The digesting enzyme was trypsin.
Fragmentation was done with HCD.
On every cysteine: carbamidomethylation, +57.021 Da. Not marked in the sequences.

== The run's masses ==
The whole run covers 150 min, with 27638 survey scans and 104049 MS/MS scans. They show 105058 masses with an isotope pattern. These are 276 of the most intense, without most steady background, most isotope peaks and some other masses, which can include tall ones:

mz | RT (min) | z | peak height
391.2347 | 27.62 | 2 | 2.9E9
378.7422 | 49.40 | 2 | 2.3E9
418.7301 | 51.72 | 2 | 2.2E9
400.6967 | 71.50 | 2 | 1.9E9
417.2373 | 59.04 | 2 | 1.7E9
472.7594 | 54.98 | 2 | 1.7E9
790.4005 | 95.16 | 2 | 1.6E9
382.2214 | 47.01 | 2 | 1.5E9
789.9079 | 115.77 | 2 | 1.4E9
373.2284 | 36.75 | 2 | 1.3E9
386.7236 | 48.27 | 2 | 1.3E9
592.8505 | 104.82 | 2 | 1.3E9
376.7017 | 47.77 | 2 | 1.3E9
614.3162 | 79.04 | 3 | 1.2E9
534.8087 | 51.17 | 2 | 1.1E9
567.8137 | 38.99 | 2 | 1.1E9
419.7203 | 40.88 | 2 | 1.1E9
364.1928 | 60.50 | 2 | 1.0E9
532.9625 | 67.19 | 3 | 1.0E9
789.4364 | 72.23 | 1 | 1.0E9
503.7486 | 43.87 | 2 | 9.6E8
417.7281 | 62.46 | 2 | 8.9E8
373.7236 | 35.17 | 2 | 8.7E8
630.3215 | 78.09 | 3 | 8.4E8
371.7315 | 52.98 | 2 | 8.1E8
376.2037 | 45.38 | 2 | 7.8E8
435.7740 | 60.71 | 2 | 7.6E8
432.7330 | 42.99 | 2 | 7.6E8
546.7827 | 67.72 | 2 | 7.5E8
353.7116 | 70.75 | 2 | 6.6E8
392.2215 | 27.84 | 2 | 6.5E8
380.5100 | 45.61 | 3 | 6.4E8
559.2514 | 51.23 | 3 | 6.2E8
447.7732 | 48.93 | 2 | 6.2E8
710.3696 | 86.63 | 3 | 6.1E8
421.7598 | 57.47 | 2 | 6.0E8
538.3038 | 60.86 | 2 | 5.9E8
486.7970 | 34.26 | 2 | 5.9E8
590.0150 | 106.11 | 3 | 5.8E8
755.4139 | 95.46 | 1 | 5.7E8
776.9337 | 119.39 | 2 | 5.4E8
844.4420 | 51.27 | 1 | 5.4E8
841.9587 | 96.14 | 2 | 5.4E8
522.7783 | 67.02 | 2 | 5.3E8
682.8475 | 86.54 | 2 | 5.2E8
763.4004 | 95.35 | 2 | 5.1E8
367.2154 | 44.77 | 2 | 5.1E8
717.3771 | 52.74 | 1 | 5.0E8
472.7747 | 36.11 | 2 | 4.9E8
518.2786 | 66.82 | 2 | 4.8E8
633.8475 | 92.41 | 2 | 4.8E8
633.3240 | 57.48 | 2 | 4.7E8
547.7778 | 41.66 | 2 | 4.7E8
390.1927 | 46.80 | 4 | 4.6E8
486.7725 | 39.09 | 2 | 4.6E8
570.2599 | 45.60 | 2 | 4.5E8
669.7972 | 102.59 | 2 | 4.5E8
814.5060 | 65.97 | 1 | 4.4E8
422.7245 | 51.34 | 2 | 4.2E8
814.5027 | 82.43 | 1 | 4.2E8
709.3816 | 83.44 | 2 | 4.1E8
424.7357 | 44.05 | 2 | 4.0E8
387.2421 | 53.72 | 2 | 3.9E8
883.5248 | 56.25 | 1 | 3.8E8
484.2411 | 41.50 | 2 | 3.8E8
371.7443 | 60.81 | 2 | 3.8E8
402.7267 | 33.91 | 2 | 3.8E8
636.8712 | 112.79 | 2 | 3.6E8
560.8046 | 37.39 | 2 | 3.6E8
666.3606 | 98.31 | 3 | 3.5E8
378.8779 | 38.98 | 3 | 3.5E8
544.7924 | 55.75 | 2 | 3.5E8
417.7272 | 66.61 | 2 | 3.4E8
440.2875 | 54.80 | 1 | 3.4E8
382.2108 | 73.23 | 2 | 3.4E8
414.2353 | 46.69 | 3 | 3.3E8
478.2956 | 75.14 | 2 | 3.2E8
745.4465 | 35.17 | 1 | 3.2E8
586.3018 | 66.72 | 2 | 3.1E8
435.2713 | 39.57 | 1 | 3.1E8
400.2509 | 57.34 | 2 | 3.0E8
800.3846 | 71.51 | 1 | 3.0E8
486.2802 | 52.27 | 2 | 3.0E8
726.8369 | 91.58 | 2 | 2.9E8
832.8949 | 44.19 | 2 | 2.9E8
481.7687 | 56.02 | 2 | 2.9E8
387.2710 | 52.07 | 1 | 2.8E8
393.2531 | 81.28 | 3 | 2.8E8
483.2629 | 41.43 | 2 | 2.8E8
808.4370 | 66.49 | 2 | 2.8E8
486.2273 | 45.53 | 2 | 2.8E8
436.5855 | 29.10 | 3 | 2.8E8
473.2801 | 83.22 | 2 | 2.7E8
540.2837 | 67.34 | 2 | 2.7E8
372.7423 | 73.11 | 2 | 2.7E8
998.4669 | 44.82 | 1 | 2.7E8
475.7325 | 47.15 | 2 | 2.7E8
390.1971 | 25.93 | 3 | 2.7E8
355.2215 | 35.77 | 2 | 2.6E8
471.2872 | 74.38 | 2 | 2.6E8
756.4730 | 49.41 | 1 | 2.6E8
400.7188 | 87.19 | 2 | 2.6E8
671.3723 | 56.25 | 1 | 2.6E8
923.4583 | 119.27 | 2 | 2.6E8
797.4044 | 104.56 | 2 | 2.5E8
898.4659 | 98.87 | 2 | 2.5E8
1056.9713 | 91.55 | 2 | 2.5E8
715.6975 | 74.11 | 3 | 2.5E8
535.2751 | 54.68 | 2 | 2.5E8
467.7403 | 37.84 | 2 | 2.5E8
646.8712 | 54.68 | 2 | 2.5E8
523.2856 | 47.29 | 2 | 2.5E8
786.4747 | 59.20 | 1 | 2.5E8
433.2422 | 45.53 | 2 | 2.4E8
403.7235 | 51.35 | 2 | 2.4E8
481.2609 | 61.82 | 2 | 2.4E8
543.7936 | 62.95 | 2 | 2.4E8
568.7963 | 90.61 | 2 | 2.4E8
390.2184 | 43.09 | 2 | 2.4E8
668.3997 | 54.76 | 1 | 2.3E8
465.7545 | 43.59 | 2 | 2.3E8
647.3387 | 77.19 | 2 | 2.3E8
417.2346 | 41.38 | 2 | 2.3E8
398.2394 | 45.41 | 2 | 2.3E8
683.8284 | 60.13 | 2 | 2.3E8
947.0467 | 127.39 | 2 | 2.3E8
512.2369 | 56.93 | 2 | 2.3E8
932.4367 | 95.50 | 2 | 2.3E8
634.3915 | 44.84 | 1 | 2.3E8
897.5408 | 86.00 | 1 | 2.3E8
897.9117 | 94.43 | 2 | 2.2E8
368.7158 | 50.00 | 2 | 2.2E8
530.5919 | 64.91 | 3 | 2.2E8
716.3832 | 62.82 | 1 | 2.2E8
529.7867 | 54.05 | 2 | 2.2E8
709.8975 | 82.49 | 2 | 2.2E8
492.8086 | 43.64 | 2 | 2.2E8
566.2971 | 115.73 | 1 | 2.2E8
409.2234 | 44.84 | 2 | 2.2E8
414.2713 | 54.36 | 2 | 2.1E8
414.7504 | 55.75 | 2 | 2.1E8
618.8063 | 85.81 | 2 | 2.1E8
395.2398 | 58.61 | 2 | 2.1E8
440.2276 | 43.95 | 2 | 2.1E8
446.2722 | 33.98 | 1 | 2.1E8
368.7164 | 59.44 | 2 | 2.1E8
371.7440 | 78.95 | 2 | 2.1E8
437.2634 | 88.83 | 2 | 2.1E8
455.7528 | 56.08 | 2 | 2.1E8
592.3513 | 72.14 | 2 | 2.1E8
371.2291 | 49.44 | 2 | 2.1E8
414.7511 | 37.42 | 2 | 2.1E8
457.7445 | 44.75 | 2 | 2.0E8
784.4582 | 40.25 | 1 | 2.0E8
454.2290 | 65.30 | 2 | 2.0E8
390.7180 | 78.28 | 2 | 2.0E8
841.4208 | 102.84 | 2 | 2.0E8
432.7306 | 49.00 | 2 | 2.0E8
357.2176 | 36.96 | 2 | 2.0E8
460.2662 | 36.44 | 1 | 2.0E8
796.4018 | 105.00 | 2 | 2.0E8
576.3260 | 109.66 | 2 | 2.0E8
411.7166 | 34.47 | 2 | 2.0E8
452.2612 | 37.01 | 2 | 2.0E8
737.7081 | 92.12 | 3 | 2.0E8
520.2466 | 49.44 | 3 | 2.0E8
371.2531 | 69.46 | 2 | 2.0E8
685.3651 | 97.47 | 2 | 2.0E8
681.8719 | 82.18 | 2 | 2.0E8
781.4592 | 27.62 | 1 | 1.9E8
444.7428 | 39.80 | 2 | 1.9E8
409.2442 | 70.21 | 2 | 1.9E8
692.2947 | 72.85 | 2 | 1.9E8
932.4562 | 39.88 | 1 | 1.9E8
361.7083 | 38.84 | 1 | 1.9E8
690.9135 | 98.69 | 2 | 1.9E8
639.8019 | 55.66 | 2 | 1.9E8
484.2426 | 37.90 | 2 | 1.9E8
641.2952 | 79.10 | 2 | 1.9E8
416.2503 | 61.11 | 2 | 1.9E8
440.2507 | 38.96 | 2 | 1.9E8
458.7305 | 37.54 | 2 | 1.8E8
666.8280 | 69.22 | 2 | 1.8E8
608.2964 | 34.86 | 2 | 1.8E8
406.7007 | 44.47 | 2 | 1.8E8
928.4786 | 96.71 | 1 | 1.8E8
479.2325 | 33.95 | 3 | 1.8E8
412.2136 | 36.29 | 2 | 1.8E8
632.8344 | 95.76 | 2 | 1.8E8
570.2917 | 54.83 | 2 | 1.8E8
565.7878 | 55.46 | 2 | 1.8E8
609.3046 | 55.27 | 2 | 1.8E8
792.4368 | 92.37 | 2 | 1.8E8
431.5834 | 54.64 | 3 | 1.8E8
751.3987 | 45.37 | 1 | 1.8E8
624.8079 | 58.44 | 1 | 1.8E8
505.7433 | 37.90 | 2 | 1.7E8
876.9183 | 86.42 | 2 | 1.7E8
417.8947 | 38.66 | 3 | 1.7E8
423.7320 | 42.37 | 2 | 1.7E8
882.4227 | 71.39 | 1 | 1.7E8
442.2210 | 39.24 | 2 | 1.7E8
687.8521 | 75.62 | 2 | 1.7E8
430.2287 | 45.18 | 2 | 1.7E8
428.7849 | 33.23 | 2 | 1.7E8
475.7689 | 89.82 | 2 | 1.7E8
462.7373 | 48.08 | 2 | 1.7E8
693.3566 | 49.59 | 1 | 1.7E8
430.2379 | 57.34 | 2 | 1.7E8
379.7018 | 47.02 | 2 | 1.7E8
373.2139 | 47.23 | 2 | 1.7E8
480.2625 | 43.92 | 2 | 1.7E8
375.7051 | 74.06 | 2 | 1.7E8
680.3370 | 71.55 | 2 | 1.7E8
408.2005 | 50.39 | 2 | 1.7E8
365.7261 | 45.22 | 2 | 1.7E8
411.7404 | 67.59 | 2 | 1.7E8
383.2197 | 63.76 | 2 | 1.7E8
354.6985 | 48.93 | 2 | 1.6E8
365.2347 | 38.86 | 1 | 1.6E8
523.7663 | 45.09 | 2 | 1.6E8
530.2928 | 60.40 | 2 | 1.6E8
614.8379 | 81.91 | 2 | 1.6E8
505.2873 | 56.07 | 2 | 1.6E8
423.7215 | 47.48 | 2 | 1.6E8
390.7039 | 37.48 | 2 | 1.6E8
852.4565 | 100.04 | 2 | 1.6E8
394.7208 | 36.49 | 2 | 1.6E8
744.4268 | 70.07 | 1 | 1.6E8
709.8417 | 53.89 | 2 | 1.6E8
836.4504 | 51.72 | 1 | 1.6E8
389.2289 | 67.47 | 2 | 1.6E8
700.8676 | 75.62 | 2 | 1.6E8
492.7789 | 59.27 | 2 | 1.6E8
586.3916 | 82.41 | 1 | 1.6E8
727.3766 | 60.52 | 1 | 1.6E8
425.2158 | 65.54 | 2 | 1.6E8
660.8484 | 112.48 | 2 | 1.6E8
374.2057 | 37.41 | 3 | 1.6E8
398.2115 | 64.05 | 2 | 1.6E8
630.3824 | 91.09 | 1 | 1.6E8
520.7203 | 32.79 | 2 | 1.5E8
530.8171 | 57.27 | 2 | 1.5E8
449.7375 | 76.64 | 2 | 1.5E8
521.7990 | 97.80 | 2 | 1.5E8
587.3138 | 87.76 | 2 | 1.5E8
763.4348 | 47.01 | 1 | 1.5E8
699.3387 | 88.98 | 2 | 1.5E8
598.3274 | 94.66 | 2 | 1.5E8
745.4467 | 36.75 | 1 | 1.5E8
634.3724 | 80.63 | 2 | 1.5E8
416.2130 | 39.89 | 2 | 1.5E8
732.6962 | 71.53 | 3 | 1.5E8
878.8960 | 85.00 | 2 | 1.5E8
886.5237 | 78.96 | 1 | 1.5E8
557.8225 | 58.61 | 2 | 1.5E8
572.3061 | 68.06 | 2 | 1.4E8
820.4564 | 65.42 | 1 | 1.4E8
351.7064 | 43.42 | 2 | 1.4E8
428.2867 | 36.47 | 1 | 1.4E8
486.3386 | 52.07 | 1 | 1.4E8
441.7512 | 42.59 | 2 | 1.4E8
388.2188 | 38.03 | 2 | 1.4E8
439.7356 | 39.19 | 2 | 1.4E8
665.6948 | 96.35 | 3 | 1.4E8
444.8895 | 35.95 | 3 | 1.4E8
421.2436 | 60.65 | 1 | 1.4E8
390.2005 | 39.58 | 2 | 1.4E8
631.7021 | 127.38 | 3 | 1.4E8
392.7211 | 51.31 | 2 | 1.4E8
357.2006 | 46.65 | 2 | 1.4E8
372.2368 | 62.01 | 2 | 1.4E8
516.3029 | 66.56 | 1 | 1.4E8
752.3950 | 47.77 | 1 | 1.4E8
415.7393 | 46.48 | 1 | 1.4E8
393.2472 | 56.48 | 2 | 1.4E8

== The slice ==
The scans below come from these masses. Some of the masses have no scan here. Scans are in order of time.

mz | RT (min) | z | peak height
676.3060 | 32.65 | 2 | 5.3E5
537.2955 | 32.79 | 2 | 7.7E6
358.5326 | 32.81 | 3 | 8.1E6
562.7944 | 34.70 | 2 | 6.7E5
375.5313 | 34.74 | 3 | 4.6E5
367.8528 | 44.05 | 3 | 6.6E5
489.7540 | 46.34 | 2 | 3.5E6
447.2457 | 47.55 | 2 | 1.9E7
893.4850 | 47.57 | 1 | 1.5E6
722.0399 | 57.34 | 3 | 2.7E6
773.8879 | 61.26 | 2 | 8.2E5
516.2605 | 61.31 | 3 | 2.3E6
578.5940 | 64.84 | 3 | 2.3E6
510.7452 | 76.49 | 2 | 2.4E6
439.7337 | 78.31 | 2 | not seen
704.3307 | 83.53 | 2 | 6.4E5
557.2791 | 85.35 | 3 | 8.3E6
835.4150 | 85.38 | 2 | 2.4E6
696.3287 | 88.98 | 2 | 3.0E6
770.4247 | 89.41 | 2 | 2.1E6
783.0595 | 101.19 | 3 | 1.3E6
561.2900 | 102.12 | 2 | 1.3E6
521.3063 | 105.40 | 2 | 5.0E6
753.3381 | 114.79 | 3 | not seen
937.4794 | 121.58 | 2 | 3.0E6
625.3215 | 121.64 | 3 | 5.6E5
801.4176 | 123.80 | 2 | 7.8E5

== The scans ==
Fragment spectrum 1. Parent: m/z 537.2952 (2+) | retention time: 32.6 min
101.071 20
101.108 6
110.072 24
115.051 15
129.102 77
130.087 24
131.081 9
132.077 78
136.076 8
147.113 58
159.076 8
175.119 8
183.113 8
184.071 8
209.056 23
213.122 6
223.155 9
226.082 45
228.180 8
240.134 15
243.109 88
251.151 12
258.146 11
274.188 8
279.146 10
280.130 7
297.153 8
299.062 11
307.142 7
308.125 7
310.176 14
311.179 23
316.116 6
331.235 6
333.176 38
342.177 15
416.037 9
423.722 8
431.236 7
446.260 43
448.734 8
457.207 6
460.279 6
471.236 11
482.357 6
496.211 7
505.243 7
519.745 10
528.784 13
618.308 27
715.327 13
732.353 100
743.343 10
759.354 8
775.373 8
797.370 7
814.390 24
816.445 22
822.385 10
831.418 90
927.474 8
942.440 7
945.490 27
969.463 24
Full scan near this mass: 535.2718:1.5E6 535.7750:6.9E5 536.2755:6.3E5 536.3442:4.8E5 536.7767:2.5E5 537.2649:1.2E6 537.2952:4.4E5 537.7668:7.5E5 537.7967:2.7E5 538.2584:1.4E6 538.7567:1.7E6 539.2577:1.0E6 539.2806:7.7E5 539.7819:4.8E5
What it could be:
1. KELQDEAIK (99%)
Fragment matches:
101.071 → imm. Q
101.108 → a1
129.102 → y1-H2O
130.087 → y1-NH3
147.113 → y1
240.134 → b2-H2O
258.146 → b2
279.146 → y5-H2O^2
331.235 → y3
460.279 → y4
528.784 → precursor-NH3^2
743.343 → b6
797.370 → b7-NH3
814.390 → b7
816.445 → y7
927.474 → b8
945.490 → y8
Another precursor seems to contribute: NQVNGDLGEK (2+, m/z 537.26): b2 243.109, y3 333.176, b3 342.177, y4 446.260, y6 618.308, y7 732.353, y8 831.418

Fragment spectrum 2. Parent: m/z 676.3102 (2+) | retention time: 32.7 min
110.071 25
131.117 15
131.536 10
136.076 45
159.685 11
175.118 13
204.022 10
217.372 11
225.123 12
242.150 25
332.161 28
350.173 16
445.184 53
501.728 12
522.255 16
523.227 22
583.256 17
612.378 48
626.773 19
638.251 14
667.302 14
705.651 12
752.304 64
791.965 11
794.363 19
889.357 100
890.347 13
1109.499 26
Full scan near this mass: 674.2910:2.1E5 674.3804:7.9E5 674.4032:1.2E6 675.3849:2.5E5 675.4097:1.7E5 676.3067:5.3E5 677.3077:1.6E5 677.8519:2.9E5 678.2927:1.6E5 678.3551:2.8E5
What it could be:
1. VSYIHNDSCTR (99%)
Fragment matches:
110.071 → imm. H
136.076 → imm. Y
175.118 → y1
332.161 → b3-H2O
350.173 → b3
445.184 → y7^2
501.728 → y8^2
523.227 → y4
583.256 → y9^2
626.773 → y10^2
638.251 → y5
667.302 → precursor-H2O^2
752.304 → y6
889.357 → y7

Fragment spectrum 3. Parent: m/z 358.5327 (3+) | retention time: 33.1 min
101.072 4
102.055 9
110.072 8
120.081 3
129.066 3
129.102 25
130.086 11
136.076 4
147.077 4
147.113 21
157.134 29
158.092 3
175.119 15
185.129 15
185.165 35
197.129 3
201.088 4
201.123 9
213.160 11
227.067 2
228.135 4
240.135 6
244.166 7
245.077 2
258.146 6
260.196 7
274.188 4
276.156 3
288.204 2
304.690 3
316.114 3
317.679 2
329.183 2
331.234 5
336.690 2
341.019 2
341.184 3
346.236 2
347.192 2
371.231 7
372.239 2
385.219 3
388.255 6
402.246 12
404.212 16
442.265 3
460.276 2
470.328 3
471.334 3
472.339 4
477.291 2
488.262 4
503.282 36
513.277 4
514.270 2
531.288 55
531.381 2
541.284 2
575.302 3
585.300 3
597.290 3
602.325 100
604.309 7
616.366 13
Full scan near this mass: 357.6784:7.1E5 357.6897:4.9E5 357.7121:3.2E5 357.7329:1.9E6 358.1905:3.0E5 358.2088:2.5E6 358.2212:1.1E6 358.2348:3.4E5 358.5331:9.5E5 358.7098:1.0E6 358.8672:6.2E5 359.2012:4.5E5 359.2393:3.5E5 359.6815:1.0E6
Same neutral mass as scan 1, in a different charge state and at about the same time. The peaks in common include scan 1's b2, y1, y3 and y4.
What it could be:
1. KELQDEAIK (90%)
Fragment matches:
101.072 → imm. Q
102.055 → imm. E
129.102 → y1-H2O
130.086 → y1-NH3
147.113 → y1
240.135 → b2-H2O
258.146 → b2
260.196 → y2
331.234 → y3
371.231 → b3
442.265 → y4-H2O
460.276 → y4
575.302 → y5
597.290 → b5-NH3

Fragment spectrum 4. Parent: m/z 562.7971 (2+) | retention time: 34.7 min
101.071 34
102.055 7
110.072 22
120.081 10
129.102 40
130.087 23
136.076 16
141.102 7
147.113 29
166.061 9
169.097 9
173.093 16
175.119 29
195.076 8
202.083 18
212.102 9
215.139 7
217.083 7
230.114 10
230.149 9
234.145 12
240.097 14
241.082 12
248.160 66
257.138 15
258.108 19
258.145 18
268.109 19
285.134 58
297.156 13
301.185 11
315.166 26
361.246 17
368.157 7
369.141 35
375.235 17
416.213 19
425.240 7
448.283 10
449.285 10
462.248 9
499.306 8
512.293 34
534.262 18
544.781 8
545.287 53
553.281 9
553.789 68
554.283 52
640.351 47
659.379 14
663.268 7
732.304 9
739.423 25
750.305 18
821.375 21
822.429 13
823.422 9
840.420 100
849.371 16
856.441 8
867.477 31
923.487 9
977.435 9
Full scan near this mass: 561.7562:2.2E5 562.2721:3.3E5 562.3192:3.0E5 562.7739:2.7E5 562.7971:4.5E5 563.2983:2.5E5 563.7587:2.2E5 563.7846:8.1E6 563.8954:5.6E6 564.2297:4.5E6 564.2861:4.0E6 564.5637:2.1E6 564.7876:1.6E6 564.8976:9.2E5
What it could be:
1. QEQVQHTVR (99%)
Fragment matches:
101.071 → a1
102.055 → imm. E
110.072 → imm. H
175.119 → y1
230.114 → a2
240.097 → b2-H2O
241.082 → b2-NH3
258.108 → b2
368.157 → b3-H2O
369.141 → b3-NH3
375.235 → y3
425.240 → y7-H2O^2
512.293 → y4
553.789 → precursor-H2O^2
554.283 → precursor-NH3^2
640.351 → y5
739.423 → y6
867.477 → y7

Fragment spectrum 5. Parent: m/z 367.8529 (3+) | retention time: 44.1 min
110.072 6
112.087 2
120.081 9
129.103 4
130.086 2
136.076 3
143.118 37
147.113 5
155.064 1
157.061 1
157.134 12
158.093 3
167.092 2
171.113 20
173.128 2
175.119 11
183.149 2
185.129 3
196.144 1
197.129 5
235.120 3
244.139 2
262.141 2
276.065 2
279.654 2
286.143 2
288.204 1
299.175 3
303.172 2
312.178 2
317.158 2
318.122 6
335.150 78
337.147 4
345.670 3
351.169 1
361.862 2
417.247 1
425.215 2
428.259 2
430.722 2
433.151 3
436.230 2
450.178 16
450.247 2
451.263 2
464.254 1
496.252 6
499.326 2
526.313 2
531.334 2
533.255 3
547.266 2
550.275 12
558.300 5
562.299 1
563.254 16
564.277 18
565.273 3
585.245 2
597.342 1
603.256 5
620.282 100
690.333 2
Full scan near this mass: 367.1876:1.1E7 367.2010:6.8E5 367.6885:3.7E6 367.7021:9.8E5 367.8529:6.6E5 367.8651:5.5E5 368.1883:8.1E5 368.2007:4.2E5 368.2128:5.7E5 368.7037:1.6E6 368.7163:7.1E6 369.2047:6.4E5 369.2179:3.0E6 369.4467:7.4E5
What it could be:
1. NNEFATLHR (55%)
2. something else (45%)
Fragment matches:
110.072 → imm. H
112.087 → imm. R-NH3
120.081 → imm. F
158.093 → y1-NH3
175.119 → y1
299.175 → y5^2
312.178 → y2
526.313 → y4
597.342 → y5

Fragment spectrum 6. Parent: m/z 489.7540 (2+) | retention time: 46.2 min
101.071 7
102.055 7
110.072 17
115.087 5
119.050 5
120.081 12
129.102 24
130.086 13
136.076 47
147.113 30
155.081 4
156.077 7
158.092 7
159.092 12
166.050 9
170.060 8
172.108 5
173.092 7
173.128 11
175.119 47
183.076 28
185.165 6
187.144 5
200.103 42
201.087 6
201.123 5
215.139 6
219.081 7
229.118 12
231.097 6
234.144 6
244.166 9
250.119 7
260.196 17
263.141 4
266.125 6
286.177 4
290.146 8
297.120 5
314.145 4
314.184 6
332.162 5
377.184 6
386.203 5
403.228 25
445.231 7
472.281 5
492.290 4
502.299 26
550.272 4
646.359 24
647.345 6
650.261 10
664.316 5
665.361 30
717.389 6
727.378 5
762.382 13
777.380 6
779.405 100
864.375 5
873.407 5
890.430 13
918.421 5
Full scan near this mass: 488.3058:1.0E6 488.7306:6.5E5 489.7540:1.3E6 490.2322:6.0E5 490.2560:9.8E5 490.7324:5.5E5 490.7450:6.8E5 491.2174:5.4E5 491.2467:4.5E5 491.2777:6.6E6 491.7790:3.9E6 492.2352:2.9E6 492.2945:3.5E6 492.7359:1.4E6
What it could be:
1. AQNYVIDR (99%)
Fragment matches:
101.071 → imm. Q
136.076 → imm. Y
158.092 → y1-NH3
172.108 → a2
175.119 → y1
183.076 → b2-NH3
200.103 → b2
201.123 → ID-CO internal
229.118 → ID internal
263.141 → YV internal
290.146 → y2
297.120 → b3-NH3
314.145 → b3
377.184 → NYV internal
386.203 → y3-NH3
403.228 → y3
445.231 → y7-H2O^2
502.299 → y4
647.345 → y5-H2O
665.361 → y5
762.382 → y6-NH3
779.405 → y6
890.430 → y7-NH3

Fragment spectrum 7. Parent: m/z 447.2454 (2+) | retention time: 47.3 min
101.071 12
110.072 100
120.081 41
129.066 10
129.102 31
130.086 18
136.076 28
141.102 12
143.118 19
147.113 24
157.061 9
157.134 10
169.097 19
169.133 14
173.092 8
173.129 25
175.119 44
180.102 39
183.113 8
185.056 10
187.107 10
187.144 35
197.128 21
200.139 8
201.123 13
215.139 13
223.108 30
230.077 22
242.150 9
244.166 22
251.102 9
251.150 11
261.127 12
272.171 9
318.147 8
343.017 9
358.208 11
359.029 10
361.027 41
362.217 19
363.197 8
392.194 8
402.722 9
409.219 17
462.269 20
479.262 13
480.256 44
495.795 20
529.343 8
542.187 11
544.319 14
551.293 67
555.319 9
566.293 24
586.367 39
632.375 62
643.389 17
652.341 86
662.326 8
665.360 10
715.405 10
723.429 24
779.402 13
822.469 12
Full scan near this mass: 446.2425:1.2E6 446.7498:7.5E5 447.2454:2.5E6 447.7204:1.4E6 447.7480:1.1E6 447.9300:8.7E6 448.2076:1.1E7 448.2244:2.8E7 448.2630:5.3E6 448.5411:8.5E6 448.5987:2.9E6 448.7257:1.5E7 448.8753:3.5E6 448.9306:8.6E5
What it could be:
1. AGLTAAYAR (99%)
Fragment matches:
101.071 → a2
129.066 → b2
136.076 → imm. Y
175.119 → y1
242.150 → b3
392.194 → y3-NH3
402.722 → y8-H2O^2
409.219 → y3
480.256 → y4
551.293 → y5
652.341 → y6

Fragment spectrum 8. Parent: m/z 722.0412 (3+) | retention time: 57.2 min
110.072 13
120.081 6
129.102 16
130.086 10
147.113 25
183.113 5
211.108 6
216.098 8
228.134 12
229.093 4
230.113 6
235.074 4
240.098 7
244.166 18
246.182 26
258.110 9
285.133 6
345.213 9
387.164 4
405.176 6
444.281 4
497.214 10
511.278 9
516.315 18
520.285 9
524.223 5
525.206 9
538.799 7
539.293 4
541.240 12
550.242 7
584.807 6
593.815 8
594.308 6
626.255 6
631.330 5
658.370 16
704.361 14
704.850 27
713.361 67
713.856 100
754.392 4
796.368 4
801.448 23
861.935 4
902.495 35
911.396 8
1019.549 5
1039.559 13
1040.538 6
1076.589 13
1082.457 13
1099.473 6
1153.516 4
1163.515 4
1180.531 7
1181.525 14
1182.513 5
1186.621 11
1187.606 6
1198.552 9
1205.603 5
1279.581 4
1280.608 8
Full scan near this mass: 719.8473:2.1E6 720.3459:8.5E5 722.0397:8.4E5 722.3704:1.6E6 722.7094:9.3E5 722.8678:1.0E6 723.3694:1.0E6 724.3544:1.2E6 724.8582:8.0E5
What it could be:
1. LNNTSQTSLEGPNNHIVTPK (90%)
Fragment matches:
110.072 → imm. H
129.102 → y1-H2O
130.086 → y1-NH3
147.113 → y1
211.108 → b2-NH3
228.134 → b2
244.166 → y2
345.213 → y3
444.281 → y4
538.799 → y10^2
594.308 → y11-H2O^2
1076.589 → y10
1187.606 → y11-H2O

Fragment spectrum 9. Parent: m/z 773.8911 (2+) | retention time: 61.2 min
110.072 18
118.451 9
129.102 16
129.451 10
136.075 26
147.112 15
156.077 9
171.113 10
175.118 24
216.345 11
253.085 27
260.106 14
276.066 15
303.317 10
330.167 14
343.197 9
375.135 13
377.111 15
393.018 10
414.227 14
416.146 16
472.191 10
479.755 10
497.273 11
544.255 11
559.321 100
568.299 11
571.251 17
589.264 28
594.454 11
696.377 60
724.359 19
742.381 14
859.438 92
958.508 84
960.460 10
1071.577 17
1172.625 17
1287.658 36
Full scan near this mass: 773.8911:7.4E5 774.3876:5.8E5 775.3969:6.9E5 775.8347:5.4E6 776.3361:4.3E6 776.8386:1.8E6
What it could be:
1. VCDTLVYHPSVTR (99%)
Fragment matches:
110.072 → imm. H
136.075 → imm. Y
175.118 → y1
260.106 → b2
276.066 → CD internal
330.167 → DTL internal
375.135 → b3
377.111 → CDT internal
479.755 → y8^2
559.321 → y5
571.251 → b5-H2O
589.264 → b5
696.377 → y6
724.359 → y12^2
859.438 → y7
958.508 → y8
1071.577 → y9
1172.625 → y10
1287.658 → y11

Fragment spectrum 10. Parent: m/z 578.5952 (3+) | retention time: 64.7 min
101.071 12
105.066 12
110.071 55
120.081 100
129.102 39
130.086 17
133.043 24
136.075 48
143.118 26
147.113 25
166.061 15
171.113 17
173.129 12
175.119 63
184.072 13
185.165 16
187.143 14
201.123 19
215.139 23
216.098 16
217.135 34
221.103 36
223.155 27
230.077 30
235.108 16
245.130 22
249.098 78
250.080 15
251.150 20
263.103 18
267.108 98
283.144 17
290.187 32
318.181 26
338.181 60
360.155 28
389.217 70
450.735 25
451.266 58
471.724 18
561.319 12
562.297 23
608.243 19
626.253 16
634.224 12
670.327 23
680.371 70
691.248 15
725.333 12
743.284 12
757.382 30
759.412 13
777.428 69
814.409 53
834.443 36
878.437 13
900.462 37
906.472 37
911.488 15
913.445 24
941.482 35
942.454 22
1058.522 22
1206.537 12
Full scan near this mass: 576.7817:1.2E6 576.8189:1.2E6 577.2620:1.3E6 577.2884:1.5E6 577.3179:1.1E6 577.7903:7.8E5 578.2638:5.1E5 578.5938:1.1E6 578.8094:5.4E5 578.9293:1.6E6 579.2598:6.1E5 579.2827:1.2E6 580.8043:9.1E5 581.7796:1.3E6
What it could be:
1. EHPFDCNGPTQIYR (99%)
Fragment matches:
101.071 → imm. Q
110.071 → imm. H
120.081 → imm. F
133.043 → imm. C(cam)
136.075 → imm. Y
175.119 → y1
217.135 → PF-CO internal
235.108 → FD-CO internal
245.130 → PF internal
249.098 → b2-H2O
263.103 → FD internal
267.108 → b2
338.181 → y2
360.155 → PFD internal
389.217 → y6^2
451.266 → y3
562.297 → y4-NH3
608.243 → b5-H2O
626.253 → b5
634.224 → PFDCN internal
680.371 → y5
691.248 → PFDCNG internal
725.333 → y12-H2O^2
759.412 → y6-H2O
777.428 → y6
834.443 → y7

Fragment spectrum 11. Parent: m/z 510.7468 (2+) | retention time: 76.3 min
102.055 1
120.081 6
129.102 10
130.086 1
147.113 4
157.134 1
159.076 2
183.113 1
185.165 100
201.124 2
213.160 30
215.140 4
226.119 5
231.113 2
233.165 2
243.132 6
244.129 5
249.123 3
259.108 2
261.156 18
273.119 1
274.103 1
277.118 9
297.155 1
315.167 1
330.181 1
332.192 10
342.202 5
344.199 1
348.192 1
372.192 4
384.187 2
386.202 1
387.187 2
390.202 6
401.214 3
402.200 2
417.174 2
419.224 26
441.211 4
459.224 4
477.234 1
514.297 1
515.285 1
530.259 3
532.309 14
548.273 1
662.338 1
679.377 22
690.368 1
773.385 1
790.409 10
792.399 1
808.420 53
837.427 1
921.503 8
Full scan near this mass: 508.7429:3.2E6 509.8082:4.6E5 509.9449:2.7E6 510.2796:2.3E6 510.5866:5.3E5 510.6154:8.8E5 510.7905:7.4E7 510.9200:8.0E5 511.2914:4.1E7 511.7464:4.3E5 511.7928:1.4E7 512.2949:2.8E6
What it could be: unknown
Some peaks fit a peptide that may have been co-isolated: VIEFLSANK (2+, m/z 510.79): y1 147.113, b2 213.160, y2 261.156, y3 332.192, b3 342.202, y4 419.224, y5 532.309, y6 679.377, y7 808.420, y8 921.503

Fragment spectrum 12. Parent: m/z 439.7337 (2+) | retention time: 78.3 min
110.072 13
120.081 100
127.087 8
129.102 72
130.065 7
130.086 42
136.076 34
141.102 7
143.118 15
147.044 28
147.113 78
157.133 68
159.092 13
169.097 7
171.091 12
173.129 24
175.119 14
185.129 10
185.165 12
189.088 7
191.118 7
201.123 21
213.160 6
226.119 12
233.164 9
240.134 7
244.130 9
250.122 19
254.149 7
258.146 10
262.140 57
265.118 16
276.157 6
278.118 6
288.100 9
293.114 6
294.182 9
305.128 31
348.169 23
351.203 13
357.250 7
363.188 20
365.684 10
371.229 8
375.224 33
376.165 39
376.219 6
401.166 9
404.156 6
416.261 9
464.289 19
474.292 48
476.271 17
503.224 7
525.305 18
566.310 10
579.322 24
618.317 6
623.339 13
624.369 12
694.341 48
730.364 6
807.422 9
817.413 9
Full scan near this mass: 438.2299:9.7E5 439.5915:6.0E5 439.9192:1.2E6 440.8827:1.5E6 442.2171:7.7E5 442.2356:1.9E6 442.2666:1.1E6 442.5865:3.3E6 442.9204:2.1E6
What it could be:
1. ALDDLGFK (99%)
Fragment matches:
120.081 → imm. F
129.102 → y1-H2O
130.086 → y1-NH3
147.113 → y1
157.133 → a2
185.129 → b2
294.182 → y2
351.203 → y3
401.166 → DDLG internal
464.289 → y4
579.322 → y5
694.341 → y6
807.422 → y7

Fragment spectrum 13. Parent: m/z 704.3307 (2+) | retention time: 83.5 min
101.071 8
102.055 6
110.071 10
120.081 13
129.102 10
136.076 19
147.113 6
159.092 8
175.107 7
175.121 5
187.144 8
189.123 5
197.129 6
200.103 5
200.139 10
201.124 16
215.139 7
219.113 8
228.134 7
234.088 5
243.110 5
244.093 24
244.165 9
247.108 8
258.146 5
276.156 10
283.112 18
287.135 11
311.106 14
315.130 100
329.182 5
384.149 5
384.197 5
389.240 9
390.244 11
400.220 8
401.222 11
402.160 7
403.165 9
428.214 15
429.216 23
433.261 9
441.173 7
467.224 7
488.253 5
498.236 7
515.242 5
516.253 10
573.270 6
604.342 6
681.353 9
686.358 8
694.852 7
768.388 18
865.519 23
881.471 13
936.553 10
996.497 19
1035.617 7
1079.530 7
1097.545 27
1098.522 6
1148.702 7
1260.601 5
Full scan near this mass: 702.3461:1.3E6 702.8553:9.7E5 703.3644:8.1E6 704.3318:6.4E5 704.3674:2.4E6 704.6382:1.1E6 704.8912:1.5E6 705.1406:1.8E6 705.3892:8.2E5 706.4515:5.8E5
What it could be:
1. M[Oxidation]YTDLSTIYER (99%)
Fragment matches:
102.055 → imm. E
136.076 → imm. Y
175.121 → y1
247.108 → b2-CH4SO
283.112 → a2
287.135 → y2-NH3
311.106 → b2
467.224 → y3
681.353 → y5
768.388 → y6
881.471 → y7
996.497 → y8
1079.530 → y9-H2O
1097.545 → y9
1260.601 → y10

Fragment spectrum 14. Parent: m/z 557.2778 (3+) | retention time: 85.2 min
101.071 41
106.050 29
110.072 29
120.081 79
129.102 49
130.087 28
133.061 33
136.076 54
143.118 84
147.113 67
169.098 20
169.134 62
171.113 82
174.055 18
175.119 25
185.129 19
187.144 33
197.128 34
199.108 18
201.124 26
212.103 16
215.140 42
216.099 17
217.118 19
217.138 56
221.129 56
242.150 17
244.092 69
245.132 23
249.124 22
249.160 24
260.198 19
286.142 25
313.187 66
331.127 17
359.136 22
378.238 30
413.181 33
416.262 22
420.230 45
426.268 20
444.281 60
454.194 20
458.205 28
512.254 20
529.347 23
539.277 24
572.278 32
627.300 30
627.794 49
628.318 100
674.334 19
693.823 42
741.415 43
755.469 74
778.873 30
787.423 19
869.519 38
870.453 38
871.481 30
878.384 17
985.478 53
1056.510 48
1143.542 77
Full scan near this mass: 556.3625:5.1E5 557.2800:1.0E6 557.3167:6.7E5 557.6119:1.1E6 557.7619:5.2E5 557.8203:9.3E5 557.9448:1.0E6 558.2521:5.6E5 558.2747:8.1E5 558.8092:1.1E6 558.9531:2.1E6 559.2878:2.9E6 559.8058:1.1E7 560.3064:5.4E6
What it could be:
1. LGLDQSADEIAHCLK (99%)
Fragment matches:
101.071 → imm. Q
110.072 → imm. H
129.102 → y1-H2O
130.087 → y1-NH3
143.118 → a2
147.113 → y1
171.113 → b2
260.198 → y2
286.142 → GLD internal
331.127 → DQS internal
420.230 → y3
539.277 → y4-H2O
572.278 → y10^2
627.300 → y11-H2O^2
627.794 → y11-NH3^2
628.318 → y5
693.823 → y12^2
741.415 → y6
778.873 → y14^2
870.453 → y7
985.478 → y8
1056.510 → y9
1143.542 → y10

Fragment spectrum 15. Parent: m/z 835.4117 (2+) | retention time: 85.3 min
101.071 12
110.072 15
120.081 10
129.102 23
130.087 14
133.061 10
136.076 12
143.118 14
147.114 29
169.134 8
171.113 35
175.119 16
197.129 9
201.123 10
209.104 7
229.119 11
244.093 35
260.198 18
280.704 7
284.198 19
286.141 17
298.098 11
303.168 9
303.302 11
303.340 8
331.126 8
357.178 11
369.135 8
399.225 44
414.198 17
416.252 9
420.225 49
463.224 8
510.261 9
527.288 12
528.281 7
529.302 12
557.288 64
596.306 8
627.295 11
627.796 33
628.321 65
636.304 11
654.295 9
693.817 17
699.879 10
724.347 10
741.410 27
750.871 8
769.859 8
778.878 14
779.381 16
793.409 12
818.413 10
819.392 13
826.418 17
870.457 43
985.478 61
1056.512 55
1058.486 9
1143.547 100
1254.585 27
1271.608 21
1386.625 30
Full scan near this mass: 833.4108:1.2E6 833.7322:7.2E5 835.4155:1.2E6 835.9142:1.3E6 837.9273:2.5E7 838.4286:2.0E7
Same neutral mass as scan 14, at another charge and at about the same time. Recurring here: that scan's y5, y6, y7, y8, y9, y10, y12^2 and y14^2.
What it could be:
1. LGLDQSADEIAHCLK (99%)
Fragment matches:
101.071 → imm. Q
110.072 → imm. H
129.102 → y1-H2O
130.087 → y1-NH3
143.118 → a2
147.114 → y1
171.113 → b2
201.123 → LD-CO internal
209.104 → AH internal
229.119 → LD internal
244.093 → DQ internal
260.198 → y2
284.198 → b3
286.141 → GLD internal
298.098 → HC internal
331.126 → DQS internal
357.178 → LDQ internal
369.135 → AHC internal
399.225 → b4
414.198 → GLDQ internal
420.225 → y3
510.261 → b5-NH3
527.288 → b5
557.288 → y4
596.306 → b6-H2O
627.295 → y11-H2O^2
627.796 → y11-NH3^2
628.321 → y5
636.304 → y11^2
693.817 → y12^2
741.410 → y6
769.859 → y14-H2O^2
778.878 → y14^2
779.381 → y14^2 iso1
826.418 → precursor-H2O^2
870.457 → y7
985.478 → y8
1056.512 → y9
1143.547 → y10
1254.585 → y11-NH3
1271.608 → y11
1386.625 → y12

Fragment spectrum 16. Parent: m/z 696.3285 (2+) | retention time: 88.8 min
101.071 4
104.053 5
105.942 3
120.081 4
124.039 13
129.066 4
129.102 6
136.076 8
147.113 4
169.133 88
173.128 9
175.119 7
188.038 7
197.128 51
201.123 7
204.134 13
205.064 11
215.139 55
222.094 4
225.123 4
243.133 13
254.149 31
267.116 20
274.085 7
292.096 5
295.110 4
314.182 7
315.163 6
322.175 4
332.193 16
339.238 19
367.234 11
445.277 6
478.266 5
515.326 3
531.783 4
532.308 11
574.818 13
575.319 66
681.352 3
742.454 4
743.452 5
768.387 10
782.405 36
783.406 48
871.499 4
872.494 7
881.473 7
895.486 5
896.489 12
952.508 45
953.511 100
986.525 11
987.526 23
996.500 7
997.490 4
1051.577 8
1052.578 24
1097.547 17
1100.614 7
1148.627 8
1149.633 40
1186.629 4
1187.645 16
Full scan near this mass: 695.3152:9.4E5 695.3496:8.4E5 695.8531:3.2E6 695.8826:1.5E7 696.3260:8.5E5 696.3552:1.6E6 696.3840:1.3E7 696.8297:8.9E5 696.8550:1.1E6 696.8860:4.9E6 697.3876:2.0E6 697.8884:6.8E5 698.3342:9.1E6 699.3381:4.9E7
Against scan 13, the neutral mass is about 16.00 Da lighter. Shared peaks include scan 13's y1, y5, y6, y7, y8 and y9. Moved by the same mass: scan 13's b2 to 295.110.
What it could be:
1. MYTDLSTIYER (80%)
2. something else (20%)
Fragment matches:
104.053 → imm. M
136.076 → imm. Y
175.119 → y1
267.116 → a2
295.110 → b2
681.352 → y5
768.387 → y6
881.473 → y7
996.500 → y8
1097.547 → y9

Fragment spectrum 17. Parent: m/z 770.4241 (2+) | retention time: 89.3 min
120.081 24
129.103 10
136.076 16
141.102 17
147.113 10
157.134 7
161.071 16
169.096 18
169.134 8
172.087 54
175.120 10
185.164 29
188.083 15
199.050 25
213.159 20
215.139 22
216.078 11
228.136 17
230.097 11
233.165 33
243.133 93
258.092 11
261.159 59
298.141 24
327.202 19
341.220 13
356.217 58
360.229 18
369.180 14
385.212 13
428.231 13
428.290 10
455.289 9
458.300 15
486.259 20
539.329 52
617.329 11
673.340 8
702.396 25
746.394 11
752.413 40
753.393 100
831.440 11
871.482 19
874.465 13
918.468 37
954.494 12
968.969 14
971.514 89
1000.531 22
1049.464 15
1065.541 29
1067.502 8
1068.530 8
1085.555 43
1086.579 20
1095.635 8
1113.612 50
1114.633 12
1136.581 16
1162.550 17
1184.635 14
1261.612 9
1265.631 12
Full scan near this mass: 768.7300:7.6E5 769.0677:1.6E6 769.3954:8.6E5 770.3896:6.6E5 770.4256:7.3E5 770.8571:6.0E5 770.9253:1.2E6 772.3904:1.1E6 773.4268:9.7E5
What it could be:
1. LELVNPGTVENLNK (99%)
Fragment matches:
129.103 → y1-H2O
147.113 → y1
215.139 → a2
243.133 → b2
261.159 → y2
327.202 → LVN internal
356.217 → b3
455.289 → b4
486.259 → y9^2
617.329 → y5
874.465 → y8
954.494 → y9-NH3
971.514 → y9
1068.530 → y10-NH3
1085.555 → y10
1184.635 → y11

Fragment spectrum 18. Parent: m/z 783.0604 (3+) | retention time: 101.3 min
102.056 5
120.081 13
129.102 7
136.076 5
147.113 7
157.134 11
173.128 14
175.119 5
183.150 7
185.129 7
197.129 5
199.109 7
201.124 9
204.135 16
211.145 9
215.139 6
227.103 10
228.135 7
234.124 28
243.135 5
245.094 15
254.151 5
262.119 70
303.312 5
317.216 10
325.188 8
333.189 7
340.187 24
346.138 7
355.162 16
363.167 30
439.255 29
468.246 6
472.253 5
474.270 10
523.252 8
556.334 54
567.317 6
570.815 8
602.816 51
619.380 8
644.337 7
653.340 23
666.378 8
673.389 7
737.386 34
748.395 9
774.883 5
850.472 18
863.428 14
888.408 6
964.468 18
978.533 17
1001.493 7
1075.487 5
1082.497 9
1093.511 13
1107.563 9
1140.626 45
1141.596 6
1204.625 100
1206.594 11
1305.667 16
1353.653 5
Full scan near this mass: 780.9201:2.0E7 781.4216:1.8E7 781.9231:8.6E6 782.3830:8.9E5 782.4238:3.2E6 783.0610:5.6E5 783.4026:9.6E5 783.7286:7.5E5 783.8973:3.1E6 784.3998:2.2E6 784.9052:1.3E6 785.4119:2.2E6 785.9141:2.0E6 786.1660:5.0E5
What it could be:
1. AIDETIDNGVILETDSNTIASR (90%)
Fragment matches:
102.056 → imm. E
157.134 → a2
175.119 → y1
185.129 → b2
333.189 → y3
644.337 → y6-NH3
748.395 → y7
863.428 → y8
964.468 → y9
1093.511 → y10
1206.594 → y11

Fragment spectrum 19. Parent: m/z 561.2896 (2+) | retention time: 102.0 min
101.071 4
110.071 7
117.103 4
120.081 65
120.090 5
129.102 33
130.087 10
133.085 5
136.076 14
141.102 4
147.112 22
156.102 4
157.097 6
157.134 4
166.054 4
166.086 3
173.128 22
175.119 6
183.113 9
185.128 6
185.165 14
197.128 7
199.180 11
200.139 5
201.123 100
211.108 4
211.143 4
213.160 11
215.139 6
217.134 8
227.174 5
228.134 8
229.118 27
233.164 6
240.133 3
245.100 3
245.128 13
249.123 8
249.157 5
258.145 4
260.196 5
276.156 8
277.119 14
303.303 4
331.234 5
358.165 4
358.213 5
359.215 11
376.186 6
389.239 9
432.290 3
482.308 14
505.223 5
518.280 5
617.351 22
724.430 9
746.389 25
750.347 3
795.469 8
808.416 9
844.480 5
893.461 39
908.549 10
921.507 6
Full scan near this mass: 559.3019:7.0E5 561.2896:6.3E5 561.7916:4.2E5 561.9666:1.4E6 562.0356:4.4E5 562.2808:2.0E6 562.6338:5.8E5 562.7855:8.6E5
What it could be:
1. DLFEVELEK (99%)
Fragment matches:
120.081 → imm. F
129.102 → y1-H2O
130.087 → y1-NH3
147.112 → y1
201.123 → a2
211.108 → b2-H2O
229.118 → b2
249.123 → FE-CO internal
258.145 → y2-H2O
276.156 → y2
277.119 → FE internal
376.186 → b3
389.239 → y3
505.223 → b4
518.280 → y4
617.351 → y5
746.389 → y6
893.461 → y7

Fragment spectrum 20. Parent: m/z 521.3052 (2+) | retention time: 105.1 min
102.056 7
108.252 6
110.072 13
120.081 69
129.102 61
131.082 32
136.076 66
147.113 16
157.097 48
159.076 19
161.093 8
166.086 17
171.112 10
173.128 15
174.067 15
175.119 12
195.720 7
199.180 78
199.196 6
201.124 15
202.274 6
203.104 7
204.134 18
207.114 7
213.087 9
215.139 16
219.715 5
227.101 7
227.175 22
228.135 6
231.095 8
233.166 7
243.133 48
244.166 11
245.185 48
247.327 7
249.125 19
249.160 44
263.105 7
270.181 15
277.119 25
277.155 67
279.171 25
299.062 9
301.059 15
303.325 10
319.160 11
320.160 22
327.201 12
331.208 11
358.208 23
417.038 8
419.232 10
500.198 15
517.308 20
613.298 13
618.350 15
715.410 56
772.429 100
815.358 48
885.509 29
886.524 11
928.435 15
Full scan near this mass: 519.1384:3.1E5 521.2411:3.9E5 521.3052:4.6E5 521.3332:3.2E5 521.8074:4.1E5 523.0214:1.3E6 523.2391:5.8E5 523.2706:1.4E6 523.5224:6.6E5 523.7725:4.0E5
What it could be: no peptide assigned

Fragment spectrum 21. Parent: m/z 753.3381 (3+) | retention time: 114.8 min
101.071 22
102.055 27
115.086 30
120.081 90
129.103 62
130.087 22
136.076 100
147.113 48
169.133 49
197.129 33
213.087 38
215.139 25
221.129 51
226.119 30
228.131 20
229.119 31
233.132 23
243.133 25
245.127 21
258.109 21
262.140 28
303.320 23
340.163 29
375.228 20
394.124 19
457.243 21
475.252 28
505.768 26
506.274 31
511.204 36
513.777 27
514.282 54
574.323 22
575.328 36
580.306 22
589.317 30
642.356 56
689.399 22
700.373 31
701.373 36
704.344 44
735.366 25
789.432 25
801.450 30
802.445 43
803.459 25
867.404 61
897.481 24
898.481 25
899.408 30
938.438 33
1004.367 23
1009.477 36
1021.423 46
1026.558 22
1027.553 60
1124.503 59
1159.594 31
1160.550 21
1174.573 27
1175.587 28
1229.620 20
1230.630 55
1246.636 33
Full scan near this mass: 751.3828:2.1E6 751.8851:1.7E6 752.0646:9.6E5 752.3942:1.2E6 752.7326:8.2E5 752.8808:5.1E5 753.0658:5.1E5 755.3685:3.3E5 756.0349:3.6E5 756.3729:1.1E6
What it could be:
1. FMNNAEENAIDAAYDDVLDK (99%)
Fragment matches:
102.055 → imm. E
120.081 → imm. F
129.103 → y1-H2O
130.087 → y1-NH3
136.076 → imm. Y
147.113 → y1
258.109 → DAA internal
262.140 → y2
375.228 → y3
394.124 → YDD internal
589.317 → y5
704.344 → y6
867.404 → y7
938.438 → y8
1004.367 → b9-NH3
1009.477 → y9
1021.423 → b9
1124.503 → y10

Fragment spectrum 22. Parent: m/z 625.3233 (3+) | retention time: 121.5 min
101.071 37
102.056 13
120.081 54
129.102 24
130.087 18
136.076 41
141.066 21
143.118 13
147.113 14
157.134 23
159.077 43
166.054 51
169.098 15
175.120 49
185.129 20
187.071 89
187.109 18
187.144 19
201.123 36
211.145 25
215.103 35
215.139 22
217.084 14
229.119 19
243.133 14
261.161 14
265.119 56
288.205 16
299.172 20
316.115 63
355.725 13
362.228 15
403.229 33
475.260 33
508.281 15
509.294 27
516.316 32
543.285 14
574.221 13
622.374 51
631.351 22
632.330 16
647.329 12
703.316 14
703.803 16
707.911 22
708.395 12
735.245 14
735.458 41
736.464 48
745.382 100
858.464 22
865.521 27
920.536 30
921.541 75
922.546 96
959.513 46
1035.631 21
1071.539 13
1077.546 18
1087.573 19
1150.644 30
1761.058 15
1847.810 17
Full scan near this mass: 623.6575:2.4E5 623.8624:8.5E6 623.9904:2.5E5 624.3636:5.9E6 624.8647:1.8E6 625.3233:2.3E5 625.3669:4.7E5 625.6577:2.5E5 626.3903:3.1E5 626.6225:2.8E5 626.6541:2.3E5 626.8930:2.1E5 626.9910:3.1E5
What it could be:
1. GEEIGSTIQTLNDLIDR (99%)
Fragment matches:
101.071 → imm. Q
102.056 → imm. E
159.077 → a2
175.120 → y1
187.071 → b2
316.115 → b3
403.229 → y3
516.316 → y4
745.382 → y6
858.464 → y7
959.513 → y8
1087.573 → y9

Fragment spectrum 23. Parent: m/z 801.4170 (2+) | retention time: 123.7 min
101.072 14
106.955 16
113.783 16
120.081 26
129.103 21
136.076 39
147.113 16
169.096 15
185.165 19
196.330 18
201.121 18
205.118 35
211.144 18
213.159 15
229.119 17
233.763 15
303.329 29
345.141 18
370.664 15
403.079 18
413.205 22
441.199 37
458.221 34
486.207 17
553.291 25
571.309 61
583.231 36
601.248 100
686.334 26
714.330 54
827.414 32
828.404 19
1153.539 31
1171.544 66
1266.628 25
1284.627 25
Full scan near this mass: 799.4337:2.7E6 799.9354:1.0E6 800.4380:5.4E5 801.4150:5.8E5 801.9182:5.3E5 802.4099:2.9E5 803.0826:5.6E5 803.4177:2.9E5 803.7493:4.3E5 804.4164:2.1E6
What it could be:
1. QTDLLPESATDIIVS (90%)
Fragment matches:
101.072 → a1
205.118 → y2
345.141 → b3
441.199 → b4-NH3
458.221 → b4
553.291 → b5-H2O
571.309 → b5
601.248 → PESATD internal
1153.539 → b11-H2O
1171.544 → b11
1266.628 → b12-H2O
1284.627 → b12

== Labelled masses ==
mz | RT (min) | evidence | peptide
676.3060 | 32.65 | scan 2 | VSYIHNDSCTR
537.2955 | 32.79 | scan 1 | KELQDEAIK
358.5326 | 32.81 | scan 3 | KELQDEAIK
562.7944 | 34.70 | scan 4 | QEQVQHTVR
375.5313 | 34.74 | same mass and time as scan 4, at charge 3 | QEQVQHTVR
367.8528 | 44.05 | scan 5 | NNEFATLHR (uncertain)
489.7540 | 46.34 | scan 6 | AQNYVIDR
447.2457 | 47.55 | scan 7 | AGLTAAYAR
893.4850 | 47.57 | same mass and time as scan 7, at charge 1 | AGLTAAYAR
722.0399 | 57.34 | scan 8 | LNNTSQTSLEGPNNHIVTPK
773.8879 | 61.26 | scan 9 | VCDTLVYHPSVTR
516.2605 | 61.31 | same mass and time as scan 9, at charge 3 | VCDTLVYHPSVTR
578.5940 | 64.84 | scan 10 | EHPFDCNGPTQIYR
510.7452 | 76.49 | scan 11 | not assigned
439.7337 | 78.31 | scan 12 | ALDDLGFK
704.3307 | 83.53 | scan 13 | M[Oxidation]YTDLSTIYER
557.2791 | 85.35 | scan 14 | LGLDQSADEIAHCLK
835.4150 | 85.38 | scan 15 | LGLDQSADEIAHCLK
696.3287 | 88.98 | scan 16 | MYTDLSTIYER (uncertain)
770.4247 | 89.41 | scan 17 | LELVNPGTVENLNK
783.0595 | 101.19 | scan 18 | AIDETIDNGVILETDSNTIASR
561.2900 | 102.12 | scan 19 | DLFEVELEK
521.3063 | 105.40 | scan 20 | not assigned
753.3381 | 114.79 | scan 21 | FMNNAEENAIDAAYDDVLDK
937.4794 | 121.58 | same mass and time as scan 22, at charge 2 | GEEIGSTIQTLNDLIDR
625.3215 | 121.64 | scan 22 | GEEIGSTIQTLNDLIDR
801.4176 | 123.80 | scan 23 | QTDLLPESATDIIVS